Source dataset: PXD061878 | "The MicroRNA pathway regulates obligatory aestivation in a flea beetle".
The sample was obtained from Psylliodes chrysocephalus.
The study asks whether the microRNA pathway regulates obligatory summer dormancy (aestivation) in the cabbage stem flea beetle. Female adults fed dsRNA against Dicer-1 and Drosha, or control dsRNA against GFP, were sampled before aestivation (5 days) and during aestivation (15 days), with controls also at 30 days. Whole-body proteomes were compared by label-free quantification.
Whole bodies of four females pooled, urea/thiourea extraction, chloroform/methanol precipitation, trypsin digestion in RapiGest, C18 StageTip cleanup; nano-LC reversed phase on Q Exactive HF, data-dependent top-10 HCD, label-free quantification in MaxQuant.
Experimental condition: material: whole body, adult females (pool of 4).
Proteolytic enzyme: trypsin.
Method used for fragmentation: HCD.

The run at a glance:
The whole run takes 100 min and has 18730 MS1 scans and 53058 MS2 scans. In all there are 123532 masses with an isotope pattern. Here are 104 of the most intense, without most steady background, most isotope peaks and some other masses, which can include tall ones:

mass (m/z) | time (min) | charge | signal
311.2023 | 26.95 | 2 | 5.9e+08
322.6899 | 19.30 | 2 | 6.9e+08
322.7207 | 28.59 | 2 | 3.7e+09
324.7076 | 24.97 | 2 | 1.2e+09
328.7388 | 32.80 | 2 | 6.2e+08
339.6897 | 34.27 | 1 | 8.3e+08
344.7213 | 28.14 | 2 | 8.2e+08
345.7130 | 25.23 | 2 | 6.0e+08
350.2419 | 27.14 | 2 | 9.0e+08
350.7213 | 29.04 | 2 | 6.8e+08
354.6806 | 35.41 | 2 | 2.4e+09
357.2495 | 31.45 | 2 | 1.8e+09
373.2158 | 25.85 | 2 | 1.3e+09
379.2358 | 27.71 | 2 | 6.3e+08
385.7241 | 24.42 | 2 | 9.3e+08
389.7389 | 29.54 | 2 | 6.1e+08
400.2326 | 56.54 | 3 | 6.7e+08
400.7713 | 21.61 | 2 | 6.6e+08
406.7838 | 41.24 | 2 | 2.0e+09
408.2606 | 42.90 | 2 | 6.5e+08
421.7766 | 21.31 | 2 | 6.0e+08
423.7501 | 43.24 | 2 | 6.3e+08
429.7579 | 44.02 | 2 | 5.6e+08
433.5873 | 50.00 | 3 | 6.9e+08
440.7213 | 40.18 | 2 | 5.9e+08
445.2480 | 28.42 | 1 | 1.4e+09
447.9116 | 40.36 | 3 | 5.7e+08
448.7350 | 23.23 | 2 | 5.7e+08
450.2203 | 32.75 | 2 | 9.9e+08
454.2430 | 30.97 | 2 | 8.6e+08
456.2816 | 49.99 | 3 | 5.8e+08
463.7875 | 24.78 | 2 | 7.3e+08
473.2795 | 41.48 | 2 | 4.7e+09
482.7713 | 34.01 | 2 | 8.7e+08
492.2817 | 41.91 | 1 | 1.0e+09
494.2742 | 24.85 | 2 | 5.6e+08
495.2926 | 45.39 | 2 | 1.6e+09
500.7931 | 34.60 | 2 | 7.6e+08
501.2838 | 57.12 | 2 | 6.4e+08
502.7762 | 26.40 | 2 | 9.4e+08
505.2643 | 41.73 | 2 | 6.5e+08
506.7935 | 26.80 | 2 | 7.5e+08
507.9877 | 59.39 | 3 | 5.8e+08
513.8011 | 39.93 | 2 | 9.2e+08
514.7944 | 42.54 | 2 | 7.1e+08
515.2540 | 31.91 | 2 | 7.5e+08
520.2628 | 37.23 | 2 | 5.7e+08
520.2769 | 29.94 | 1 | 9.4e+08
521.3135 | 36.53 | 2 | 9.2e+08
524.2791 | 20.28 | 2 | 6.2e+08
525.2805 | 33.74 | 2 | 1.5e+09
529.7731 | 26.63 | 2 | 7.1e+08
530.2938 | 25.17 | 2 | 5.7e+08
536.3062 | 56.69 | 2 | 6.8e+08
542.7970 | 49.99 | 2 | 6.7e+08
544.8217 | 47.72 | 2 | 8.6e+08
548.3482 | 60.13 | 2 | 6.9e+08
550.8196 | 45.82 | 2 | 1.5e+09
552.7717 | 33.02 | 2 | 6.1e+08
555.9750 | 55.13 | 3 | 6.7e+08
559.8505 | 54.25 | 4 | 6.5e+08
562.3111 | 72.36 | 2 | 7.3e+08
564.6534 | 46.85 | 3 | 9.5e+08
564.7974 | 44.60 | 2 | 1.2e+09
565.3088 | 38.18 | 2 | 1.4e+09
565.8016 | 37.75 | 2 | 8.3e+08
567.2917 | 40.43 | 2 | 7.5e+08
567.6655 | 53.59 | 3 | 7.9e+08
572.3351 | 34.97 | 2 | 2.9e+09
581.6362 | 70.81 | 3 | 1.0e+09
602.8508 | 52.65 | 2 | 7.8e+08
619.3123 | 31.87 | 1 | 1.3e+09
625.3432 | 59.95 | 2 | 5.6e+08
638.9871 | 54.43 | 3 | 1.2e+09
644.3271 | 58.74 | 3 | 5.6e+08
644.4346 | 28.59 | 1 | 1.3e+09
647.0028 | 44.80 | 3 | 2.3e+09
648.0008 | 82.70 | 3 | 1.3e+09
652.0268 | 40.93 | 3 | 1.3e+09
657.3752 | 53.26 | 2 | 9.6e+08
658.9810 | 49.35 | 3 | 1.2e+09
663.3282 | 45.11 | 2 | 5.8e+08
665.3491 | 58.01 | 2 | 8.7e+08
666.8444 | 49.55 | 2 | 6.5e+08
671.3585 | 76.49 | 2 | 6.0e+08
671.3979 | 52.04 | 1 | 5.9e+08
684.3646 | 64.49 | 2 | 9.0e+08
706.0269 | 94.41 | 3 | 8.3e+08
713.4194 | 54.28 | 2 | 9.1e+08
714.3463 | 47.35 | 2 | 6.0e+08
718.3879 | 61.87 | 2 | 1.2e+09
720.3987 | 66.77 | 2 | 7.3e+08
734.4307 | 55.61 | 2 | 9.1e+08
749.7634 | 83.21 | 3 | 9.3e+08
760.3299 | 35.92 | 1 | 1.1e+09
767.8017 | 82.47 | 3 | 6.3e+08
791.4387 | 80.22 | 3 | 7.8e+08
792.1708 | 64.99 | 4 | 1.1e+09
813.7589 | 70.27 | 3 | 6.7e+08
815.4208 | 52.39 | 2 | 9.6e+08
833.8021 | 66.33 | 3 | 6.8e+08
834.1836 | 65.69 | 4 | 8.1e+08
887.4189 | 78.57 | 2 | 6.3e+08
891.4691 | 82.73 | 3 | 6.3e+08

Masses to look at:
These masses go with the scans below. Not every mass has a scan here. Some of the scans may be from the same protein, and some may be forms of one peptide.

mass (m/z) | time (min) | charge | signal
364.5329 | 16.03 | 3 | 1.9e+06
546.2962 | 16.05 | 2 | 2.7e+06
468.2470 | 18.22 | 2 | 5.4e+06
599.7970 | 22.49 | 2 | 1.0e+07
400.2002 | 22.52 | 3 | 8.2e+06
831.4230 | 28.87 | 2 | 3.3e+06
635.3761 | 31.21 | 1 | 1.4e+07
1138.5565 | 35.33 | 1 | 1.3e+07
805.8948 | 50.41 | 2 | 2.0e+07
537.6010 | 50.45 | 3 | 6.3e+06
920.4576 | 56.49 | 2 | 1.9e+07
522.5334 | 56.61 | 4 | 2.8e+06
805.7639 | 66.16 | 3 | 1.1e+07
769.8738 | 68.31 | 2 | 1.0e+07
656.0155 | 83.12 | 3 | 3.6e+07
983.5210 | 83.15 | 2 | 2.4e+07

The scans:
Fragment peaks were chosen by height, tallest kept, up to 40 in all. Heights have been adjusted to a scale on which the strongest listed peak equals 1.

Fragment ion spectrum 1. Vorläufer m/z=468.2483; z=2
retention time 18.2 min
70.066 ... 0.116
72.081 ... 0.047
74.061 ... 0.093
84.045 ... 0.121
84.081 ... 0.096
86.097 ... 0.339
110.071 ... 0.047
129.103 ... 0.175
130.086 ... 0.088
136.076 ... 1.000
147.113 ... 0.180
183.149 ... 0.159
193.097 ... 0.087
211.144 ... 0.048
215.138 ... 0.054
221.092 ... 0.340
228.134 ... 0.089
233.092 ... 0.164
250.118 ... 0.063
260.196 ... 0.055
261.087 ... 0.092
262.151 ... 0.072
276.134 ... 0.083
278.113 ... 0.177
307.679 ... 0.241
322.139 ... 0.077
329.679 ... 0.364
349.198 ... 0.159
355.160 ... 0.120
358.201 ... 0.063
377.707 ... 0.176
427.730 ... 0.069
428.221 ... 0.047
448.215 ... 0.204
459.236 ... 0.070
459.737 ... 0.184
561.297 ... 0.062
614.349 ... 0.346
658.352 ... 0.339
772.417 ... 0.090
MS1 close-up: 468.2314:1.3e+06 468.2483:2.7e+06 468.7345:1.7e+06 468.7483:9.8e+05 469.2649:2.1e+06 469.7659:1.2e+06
Fragment matches: imm P at 70.066 | imm T at 74.061 | imm E-H2O at 84.045 | imm K-NH3 at 84.081 | imm L/I at 86.097 | y1-H2O at 129.103 | y1-NH3 at 130.086 | imm Y at 136.076 | y1 at 147.113 | a2 at 193.097 | b2 at 221.092 | y2 at 260.196 | y5²⁺ at 307.679 | b3 at 322.139 | y6-H2O²⁺ at 349.198 | int. PEQ at 355.160 | y6²⁺ at 358.201 | y7-H2O²⁺ at 377.707 | prec-H2O²⁺ at 459.236 | y5 at 614.349 | y7 at 772.417
Candidate sequences: {"YGTPEQLK": "possible, 60%"}
Protein: 1,4-alpha-glucan branching enzyme (PSYICH_LOCUS12677, A0A9P0GJT3), if the peptide is right

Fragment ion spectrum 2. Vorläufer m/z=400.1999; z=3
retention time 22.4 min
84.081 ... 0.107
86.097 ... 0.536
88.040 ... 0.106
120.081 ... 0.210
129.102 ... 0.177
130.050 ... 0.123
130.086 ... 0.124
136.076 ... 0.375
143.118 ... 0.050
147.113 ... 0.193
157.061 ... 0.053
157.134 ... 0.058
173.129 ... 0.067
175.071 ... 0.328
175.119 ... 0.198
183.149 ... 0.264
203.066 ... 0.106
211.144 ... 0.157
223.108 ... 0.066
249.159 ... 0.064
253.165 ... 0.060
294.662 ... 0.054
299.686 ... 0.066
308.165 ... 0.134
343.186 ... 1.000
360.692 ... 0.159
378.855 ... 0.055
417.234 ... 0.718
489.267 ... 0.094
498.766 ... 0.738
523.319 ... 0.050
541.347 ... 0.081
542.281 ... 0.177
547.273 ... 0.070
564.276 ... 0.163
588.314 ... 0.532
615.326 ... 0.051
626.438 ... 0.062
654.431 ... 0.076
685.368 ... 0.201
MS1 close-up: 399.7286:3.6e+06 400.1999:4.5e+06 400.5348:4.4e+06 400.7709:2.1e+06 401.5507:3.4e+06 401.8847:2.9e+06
Fragment matches: imm L/I at 86.097 | a1 at 88.040 | imm Y at 136.076 | a2 at 175.071 | y1 at 175.119 | b2 at 203.066 | y5²⁺ at 360.692 | y6²⁺ at 417.234 | y7²⁺ at 498.766 | y8²⁺ at 542.281 | y4 at 564.276
Candidate sequences: {"DSYLRPYER": "confident, 99%"}
Protein: 1,4-alpha-glucan branching enzyme (PSYICH_LOCUS12677, A0A9P0GJT3)

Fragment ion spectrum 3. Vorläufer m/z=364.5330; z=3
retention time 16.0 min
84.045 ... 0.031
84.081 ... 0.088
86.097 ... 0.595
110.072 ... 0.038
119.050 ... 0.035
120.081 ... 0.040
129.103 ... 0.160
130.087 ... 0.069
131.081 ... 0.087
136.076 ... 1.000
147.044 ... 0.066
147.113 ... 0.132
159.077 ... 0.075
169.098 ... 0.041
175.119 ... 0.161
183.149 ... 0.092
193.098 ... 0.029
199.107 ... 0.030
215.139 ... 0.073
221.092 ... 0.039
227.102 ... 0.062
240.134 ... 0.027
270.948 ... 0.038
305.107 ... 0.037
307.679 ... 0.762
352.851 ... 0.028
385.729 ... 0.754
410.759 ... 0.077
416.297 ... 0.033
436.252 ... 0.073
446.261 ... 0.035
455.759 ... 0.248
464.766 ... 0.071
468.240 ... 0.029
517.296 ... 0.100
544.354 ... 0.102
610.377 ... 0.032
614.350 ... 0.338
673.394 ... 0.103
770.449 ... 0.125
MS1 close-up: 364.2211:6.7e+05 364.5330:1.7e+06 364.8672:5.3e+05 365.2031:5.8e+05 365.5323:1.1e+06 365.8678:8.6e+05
Fragment matches: imm E-H2O at 84.045 | imm K-NH3 at 84.081 | imm L/I at 86.097 | int. GT-CO at 131.081 | imm Y at 136.076 | int. GT at 159.077 | y1 at 175.119 | a2 at 193.098 | int. TP at 199.107 | b2 at 221.092 | int. PE at 227.102 | y6²⁺ at 385.729 | y3 at 416.297 | y7²⁺ at 436.252 | y8-H2O²⁺ at 455.759 | y8²⁺ at 464.766 | y4 at 544.354 | y5 at 673.394 | y6 at 770.449
Candidate sequences: {"YGTPEQLKR": "confident, 99%"}
Protein: 1,4-alpha-glucan branching enzyme (PSYICH_LOCUS12677, A0A9P0GJT3)

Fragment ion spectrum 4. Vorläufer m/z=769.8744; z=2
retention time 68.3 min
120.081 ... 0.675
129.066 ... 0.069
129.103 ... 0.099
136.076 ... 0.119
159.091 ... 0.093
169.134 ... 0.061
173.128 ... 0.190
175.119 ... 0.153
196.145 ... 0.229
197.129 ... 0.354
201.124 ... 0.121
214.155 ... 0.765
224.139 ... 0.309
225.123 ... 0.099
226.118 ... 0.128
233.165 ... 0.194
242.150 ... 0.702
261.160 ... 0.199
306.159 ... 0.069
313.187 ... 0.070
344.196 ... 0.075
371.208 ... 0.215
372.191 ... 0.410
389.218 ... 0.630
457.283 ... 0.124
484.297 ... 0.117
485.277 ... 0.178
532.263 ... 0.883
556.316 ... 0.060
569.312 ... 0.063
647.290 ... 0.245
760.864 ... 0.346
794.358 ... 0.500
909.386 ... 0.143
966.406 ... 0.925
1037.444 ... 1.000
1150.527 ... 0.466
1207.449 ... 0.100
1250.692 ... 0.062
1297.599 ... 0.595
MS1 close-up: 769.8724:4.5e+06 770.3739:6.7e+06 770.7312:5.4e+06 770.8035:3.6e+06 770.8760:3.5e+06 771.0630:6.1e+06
Fragment matches: imm F at 120.081 | int. AG at 129.066 | imm W at 159.091 | y1 at 175.119 | a2 at 214.155 | b2-H2O at 224.139 | b2-NH3 at 225.123 | int. LF-CO at 233.165 | b2 at 242.150 | int. LF at 261.160 | b3-H2O at 371.208 | b3-NH3 at 372.191 | b3 at 389.218 | b4-H2O at 484.297 | b4-NH3 at 485.277 | y4 at 532.263 | b5-NH3 at 556.316 | y5 at 647.290 | prec-H2O²⁺ at 760.864 | y6 at 794.358 | y7 at 909.386 | y8 at 966.406 | y9 at 1037.444 | y10 at 1150.527 | y11 at 1297.599
Candidate sequences: {"QLFLAGDFN(+0.98)GWNR": "confident, 99%"}
Protein: 1,4-alpha-glucan branching enzyme (PSYICH_LOCUS12677, A0A9P0GJT3)

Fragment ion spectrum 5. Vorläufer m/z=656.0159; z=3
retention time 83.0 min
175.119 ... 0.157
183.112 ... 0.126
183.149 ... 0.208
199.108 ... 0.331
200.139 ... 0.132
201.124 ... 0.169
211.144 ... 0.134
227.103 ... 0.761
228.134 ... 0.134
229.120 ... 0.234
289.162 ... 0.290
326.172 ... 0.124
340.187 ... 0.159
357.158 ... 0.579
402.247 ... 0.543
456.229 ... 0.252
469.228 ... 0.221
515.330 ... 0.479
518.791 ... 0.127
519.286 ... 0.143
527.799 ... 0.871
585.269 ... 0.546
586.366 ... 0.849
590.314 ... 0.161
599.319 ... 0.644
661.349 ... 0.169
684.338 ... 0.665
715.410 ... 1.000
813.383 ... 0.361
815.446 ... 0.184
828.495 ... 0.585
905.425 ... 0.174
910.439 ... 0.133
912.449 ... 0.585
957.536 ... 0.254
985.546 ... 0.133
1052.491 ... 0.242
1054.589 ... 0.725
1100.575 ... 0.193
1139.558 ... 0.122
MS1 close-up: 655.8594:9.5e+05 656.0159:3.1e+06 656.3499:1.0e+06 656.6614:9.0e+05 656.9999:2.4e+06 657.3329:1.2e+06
Fragment matches: y1 at 175.119 | int. PE-CO at 199.108 | int. QV-CO at 200.139 | a2 at 201.124 | int. PE at 227.103 | int. QV at 228.134 | b2 at 229.120 | y2 at 289.162 | b3 at 326.172 | int. PEI at 340.187 | int. PMQ at 357.158 | y3 at 402.247 | int. PMQV at 456.229 | int. PEIE at 469.228 | y4 at 515.330 | y9-H2O²⁺ at 518.791 | y9-NH3²⁺ at 519.286 | y9²⁺ at 527.799 | b5 at 585.269 | y5 at 586.366 | b6 at 684.338 | y6 at 715.410 | b7 at 813.383 | y7 at 828.495 | b8 at 912.449 | y8 at 957.536 | y9 at 1054.589
Candidate sequences: {"LDPMQVEVPEIEALLNR": "confident, 99%"}
Protein: 1,4-alpha-glucan branching enzyme (PSYICH_LOCUS12677, A0A9P0GJT3)

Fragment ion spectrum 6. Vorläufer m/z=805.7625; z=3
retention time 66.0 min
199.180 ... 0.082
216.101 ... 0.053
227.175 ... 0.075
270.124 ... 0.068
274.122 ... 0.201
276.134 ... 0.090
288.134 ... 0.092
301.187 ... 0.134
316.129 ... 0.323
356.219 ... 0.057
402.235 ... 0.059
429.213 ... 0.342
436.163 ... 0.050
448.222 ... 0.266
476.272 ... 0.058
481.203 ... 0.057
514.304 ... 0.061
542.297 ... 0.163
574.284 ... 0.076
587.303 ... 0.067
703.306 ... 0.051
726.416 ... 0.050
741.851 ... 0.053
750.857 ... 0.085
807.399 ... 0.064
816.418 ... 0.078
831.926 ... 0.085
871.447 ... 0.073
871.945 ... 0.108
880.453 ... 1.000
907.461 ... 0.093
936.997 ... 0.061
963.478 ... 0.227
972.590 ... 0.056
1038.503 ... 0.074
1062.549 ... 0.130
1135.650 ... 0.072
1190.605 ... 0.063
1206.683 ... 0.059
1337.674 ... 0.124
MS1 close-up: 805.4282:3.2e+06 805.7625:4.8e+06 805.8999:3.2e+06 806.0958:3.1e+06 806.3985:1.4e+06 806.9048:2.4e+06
Fragment matches: int. LI-CO at 199.180 | int. LI at 227.175 | a2 at 288.134 | b2 at 316.129 | int. ELI at 356.219 | b3 at 429.213 | y4 at 476.272 | int. PPNGD at 481.203 | a4 at 514.304 | b4 at 542.297 | y6 at 726.416 | y16²⁺ at 831.926 | y17-H2O²⁺ at 871.447 | y17-NH3²⁺ at 871.945 | y17²⁺ at 880.453 | y18²⁺ at 936.997 | y10 at 1135.650
Candidate sequences: {"WELILPPNGDGSPAIQHLSEIK picked at isotope +1": "probable, 90%"}
Protein: 1,4-alpha-glucan branching enzyme (PSYICH_LOCUS12677, A0A9P0GJT3)

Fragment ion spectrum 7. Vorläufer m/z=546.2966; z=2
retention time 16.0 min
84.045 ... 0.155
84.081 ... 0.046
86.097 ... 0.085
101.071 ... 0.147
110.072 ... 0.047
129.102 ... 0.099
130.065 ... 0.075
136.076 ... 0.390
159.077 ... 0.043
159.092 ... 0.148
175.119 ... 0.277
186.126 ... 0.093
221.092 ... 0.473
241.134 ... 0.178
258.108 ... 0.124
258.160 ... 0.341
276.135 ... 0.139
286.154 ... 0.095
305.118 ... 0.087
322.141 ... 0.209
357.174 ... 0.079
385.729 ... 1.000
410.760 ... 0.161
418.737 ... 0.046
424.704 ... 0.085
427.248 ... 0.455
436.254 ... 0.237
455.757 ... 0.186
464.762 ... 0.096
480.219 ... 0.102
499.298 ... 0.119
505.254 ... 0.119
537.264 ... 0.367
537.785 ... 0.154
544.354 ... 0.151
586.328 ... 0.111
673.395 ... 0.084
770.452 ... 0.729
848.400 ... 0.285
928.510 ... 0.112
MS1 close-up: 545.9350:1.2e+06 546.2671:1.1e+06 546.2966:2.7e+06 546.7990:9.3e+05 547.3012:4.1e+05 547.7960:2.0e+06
The same neutral mass as scan 3, in a different charge state and at about the same time. Shared peaks include that scan's b2, y1, y4, y5, y6, y6²⁺, y7²⁺ and y8²⁺.
Fragment matches: imm E-H2O at 84.045 | imm K-NH3 at 84.081 | imm L/I at 86.097 | imm Q at 101.071 | imm Y at 136.076 | int. GT at 159.077 | y1 at 175.119 | b2 at 221.092 | int. EQ at 258.108 | b3 at 322.141 | y6²⁺ at 385.729 | y7-H2O²⁺ at 427.248 | y7²⁺ at 436.254 | y8-H2O²⁺ at 455.757 | y8²⁺ at 464.762 | prec-NH3²⁺ at 537.785 | y4 at 544.354 | y5 at 673.395 | y6 at 770.452 | y8 at 928.510
Candidate sequences: {"YGTPEQLKR": "confident, 99%"}
Protein: 1,4-alpha-glucan branching enzyme (PSYICH_LOCUS12677, A0A9P0GJT3)

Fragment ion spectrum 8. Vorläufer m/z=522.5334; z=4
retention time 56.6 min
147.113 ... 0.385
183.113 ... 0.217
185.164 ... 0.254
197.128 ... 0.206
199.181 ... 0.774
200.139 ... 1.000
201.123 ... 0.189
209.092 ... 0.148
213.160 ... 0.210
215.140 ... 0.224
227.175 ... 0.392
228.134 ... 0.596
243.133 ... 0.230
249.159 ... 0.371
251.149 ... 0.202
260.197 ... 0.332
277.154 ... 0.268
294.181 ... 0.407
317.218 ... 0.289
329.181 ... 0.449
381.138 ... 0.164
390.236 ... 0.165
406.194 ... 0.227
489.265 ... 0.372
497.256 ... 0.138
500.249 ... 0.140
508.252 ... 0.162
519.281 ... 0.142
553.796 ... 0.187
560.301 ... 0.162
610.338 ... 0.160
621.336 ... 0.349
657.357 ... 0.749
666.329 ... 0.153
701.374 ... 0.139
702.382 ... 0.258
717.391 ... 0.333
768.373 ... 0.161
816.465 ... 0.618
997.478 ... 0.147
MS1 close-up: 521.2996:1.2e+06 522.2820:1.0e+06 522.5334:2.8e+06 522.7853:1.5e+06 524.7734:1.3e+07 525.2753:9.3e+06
Fragment matches: y1 at 147.113 | y13³⁺ at 489.265 | y9²⁺ at 497.256 | b5 at 508.252 | y10²⁺ at 553.796 | y11²⁺ at 610.338 | b6 at 621.336 | y6 at 666.329 | b7 at 768.373
Candidate sequences: {"AHELGLM(+15.99)VLLDIVHSHASK picked at isotope +1": "probable, 85%"}
Protein: 1,4-alpha-glucan branching enzyme (PSYICH_LOCUS12677, A0A9P0GJT3)

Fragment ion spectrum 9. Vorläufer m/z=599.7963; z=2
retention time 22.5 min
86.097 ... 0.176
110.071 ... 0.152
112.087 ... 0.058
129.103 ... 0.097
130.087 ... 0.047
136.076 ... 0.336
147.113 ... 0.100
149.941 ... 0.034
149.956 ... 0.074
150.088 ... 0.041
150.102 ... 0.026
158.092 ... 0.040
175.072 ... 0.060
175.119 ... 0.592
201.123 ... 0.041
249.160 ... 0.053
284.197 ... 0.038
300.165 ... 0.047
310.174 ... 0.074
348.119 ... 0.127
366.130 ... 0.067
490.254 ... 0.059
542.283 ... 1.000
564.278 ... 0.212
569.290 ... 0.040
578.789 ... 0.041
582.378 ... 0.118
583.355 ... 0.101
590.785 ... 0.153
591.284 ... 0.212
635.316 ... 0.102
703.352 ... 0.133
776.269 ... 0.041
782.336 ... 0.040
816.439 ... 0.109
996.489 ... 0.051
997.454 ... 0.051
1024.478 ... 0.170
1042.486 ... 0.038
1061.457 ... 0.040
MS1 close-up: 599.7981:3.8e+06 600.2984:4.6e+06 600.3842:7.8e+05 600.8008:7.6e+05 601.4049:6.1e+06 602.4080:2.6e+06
The same neutral mass as scan 2, in a different charge state and at about the same time. The peaks in common include that scan's y1, y4 and y8²⁺.
Fragment matches: imm L/I at 86.097 | imm R-NH3 at 112.087 | imm Y at 136.076 | y1-NH3 at 158.092 | a2 at 175.072 | y1 at 175.119 | b3-H2O at 348.119 | b3 at 366.130 | y7-NH3²⁺ at 490.254 | y8²⁺ at 542.283 | y4 at 564.278 | prec-NH3²⁺ at 591.284 | b5 at 635.316 | y5-NH3 at 703.352 | y6-NH3 at 816.439 | b8 at 1024.478
Candidate sequences: {"DSYLRPYER": "probable, 95%"}
Protein: 1,4-alpha-glucan branching enzyme (PSYICH_LOCUS12677, A0A9P0GJT3)

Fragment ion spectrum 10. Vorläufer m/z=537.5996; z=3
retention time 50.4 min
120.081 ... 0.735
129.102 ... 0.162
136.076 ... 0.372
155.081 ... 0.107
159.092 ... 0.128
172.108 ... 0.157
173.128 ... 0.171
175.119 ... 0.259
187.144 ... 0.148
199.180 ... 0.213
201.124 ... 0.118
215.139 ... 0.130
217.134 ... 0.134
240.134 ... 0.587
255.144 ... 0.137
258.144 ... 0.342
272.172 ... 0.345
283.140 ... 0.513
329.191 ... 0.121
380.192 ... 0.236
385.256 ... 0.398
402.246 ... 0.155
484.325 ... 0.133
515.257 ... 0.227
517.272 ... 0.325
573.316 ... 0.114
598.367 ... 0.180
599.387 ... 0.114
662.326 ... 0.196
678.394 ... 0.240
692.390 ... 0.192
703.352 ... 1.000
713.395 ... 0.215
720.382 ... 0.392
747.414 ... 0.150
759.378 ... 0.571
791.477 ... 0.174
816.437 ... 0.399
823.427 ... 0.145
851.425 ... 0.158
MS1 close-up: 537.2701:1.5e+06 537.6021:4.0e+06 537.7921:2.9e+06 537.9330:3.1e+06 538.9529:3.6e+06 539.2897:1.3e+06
Fragment matches: imm F at 120.081 | a2 at 129.102 | imm Y at 136.076 | y1 at 175.119 | b3-H2O at 240.134 | y2-NH3 at 255.144 | b3 at 258.144 | y2 at 272.172 | y3 at 385.256 | y4 at 484.325 | y5 at 598.367 | y6 at 713.395
Candidate sequences: {"VGTYDNFTDNVLPR": "confident, 99%"}
Protein: 1,4-alpha-glucan branching enzyme (PSYICH_LOCUS12677, A0A9P0GJT3)

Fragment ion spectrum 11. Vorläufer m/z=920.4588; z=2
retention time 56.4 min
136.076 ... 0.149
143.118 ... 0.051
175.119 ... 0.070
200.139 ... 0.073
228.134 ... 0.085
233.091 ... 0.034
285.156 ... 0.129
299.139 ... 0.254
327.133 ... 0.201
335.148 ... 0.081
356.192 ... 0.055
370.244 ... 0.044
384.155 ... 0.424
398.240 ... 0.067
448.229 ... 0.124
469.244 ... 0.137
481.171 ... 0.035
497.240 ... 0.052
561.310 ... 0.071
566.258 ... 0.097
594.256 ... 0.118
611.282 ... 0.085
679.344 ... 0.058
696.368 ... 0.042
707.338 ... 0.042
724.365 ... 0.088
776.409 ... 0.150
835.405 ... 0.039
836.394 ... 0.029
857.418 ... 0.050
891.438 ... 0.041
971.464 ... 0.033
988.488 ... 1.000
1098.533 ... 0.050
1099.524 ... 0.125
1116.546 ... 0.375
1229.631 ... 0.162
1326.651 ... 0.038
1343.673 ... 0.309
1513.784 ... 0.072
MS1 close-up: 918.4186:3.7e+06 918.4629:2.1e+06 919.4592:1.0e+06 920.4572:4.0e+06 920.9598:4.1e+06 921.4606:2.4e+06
Fragment matches: imm Y at 136.076 | y1 at 175.119 | int. IN-CO at 200.139 | int. IN at 228.134 | int. GIN at 285.156 | a2 at 299.139 | b2 at 327.133 | y2 at 335.148 | int. NIQ at 356.192 | b3 at 384.155 | int. GINI at 398.240 | y3 at 448.229 | a4 at 469.244 | b4 at 497.240 | b5-NH3 at 594.256 | b5 at 611.282 | a6 at 696.368 | b6-NH3 at 707.338 | b6 at 724.365 | y6 at 776.409 | b7-NH3 at 835.405 | y7 at 891.438 | y8-NH3 at 971.464 | y8 at 988.488 | y9-H2O at 1098.533 | y9-NH3 at 1099.524 | y9 at 1116.546 | y10 at 1229.631 | y11-NH3 at 1326.651 | y11 at 1343.673 | y13 at 1513.784
Candidate sequences: {"YYGINIQPDNTIIC(+57.02)R": "confident, 99%"}
Protein: 1,4-alpha-glucan branching enzyme (PSYICH_LOCUS12677, A0A9P0GJT3)

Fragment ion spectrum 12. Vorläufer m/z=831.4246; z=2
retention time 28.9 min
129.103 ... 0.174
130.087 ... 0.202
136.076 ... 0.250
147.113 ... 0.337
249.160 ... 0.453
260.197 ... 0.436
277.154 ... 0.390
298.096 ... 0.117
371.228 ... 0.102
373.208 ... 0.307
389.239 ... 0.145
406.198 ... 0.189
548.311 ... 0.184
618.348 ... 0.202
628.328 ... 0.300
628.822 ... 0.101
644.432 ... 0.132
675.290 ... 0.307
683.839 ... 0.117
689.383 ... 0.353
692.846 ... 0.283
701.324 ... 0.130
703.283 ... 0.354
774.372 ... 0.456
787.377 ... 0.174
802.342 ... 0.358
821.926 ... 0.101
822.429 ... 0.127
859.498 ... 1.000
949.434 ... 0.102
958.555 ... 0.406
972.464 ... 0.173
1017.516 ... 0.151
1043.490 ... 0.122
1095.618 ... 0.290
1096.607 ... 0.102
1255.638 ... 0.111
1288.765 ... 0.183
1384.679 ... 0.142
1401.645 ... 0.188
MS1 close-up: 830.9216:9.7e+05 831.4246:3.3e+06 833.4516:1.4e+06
Fragment matches: y1-H2O at 129.103 | y1-NH3 at 130.087 | imm Y at 136.076 | y1 at 147.113 | a2 at 249.160 | y2 at 260.197 | b2 at 277.154 | int. C(+57.02)H at 298.096 | y3-H2O at 371.228 | y3 at 389.239 | b3 at 406.198 | y10²⁺ at 548.311 | y5 at 618.348 | y11²⁺ at 628.328 | a5 at 675.290 | y12-H2O²⁺ at 683.839 | y6 at 689.383 | y12²⁺ at 692.846 | b12²⁺ at 701.324 | b5 at 703.283 | y13²⁺ at 774.372 | b6 at 802.342 | prec-H2O²⁺ at 821.926 | prec-H2O²⁺+i at 822.429 | y8 at 859.498 | y9 at 958.555 | b8 at 972.464 | b9 at 1043.490 | y10 at 1095.618 | y11 at 1255.638 | y12 at 1384.679 | b12 at 1401.645
Candidate sequences: {"IYEC(+57.02)HVGIATQELK picked at isotope +1": "confident, 99%"}
Protein: 1,4-alpha-glucan branching enzyme (PSYICH_LOCUS12677, A0A9P0GJT3)

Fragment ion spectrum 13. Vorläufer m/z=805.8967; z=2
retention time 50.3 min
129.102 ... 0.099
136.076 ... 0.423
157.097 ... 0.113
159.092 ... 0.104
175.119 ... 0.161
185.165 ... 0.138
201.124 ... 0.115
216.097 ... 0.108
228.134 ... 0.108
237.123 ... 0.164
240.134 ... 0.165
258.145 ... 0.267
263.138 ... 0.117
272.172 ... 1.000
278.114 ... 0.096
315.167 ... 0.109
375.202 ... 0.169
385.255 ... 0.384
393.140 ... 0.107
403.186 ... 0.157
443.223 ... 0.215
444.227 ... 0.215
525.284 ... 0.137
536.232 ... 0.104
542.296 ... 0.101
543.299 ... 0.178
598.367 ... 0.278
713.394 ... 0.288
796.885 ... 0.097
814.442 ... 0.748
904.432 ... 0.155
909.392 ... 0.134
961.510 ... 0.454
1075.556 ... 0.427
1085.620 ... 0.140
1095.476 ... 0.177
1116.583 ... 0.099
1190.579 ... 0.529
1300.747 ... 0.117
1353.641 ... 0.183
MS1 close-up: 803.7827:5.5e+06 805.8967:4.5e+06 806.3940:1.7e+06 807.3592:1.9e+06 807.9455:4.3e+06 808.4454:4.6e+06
Same neutral mass as scan 10, in a different charge state and at about the same time. Recurring here: scan 10's b3, y1, y2, y3, y5 and y6.
Fragment matches: a2 at 129.102 | imm Y at 136.076 | b2 at 157.097 | y1 at 175.119 | b3-H2O at 240.134 | b3 at 258.145 | y2 at 272.172 | y3 at 385.255 | int. YDN at 393.140 | b5 at 536.232 | y5 at 598.367 | y6 at 713.394 | prec-H2O²⁺ at 796.885 | y7 at 814.442 | y8 at 961.510 | y9 at 1075.556 | y10 at 1190.579 | y11 at 1353.641
Candidate sequences: {"VGTYDNFTDNVLPR": "confident, 99%"}
Protein: 1,4-alpha-glucan branching enzyme (PSYICH_LOCUS12677, A0A9P0GJT3)

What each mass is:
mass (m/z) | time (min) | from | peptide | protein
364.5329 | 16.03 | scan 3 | YGTPEQLKR | 1,4-alpha-glucan branching enzyme (A0A9P0GJT3)
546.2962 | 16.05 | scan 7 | YGTPEQLKR | 1,4-alpha-glucan branching enzyme (A0A9P0GJT3)
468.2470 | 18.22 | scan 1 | YGTPEQLK (uncertain) | 1,4-alpha-glucan branching enzyme (A0A9P0GJT3), if the peptide is right
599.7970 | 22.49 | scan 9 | DSYLRPYER | 1,4-alpha-glucan branching enzyme (A0A9P0GJT3)
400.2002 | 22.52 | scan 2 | DSYLRPYER | 1,4-alpha-glucan branching enzyme (A0A9P0GJT3)
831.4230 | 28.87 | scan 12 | IYEC(+57.02)HVGIATQELK picked at isotope +1 | 1,4-alpha-glucan branching enzyme (A0A9P0GJT3)
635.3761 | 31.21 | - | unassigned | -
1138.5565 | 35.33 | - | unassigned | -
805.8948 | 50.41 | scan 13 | VGTYDNFTDNVLPR | 1,4-alpha-glucan branching enzyme (A0A9P0GJT3)
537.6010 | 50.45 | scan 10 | VGTYDNFTDNVLPR | 1,4-alpha-glucan branching enzyme (A0A9P0GJT3)
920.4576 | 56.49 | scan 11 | YYGINIQPDNTIIC(+57.02)R | 1,4-alpha-glucan branching enzyme (A0A9P0GJT3)
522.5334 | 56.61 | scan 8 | AHELGLM(+15.99)VLLDIVHSHASK picked at isotope +1 | 1,4-alpha-glucan branching enzyme (A0A9P0GJT3)
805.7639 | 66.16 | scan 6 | WELILPPNGDGSPAIQHLSEIK picked at isotope +1 | 1,4-alpha-glucan branching enzyme (A0A9P0GJT3)
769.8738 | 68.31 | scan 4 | QLFLAGDFN(+0.98)GWNR | 1,4-alpha-glucan branching enzyme (A0A9P0GJT3)
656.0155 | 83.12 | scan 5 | LDPMQVEVPEIEALLNR | 1,4-alpha-glucan branching enzyme (A0A9P0GJT3)
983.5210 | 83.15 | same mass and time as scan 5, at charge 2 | LDPMQVEVPEIEALLNR | 1,4-alpha-glucan branching enzyme (A0A9P0GJT3)

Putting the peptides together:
- Scans 2, 3, 4, 5, 6, 7, 8, 9, 10, 11, 12 and 13: 9 peptides of 1,4-alpha-glucan branching enzyme (PSYICH_LOCUS12677, A0A9P0GJT3). These scans cover residues 8-33, 65-79, 87-99, 112-133, 193-220, 257-265 and 270-288 of its 692 residues. Scan 1 may belong here too.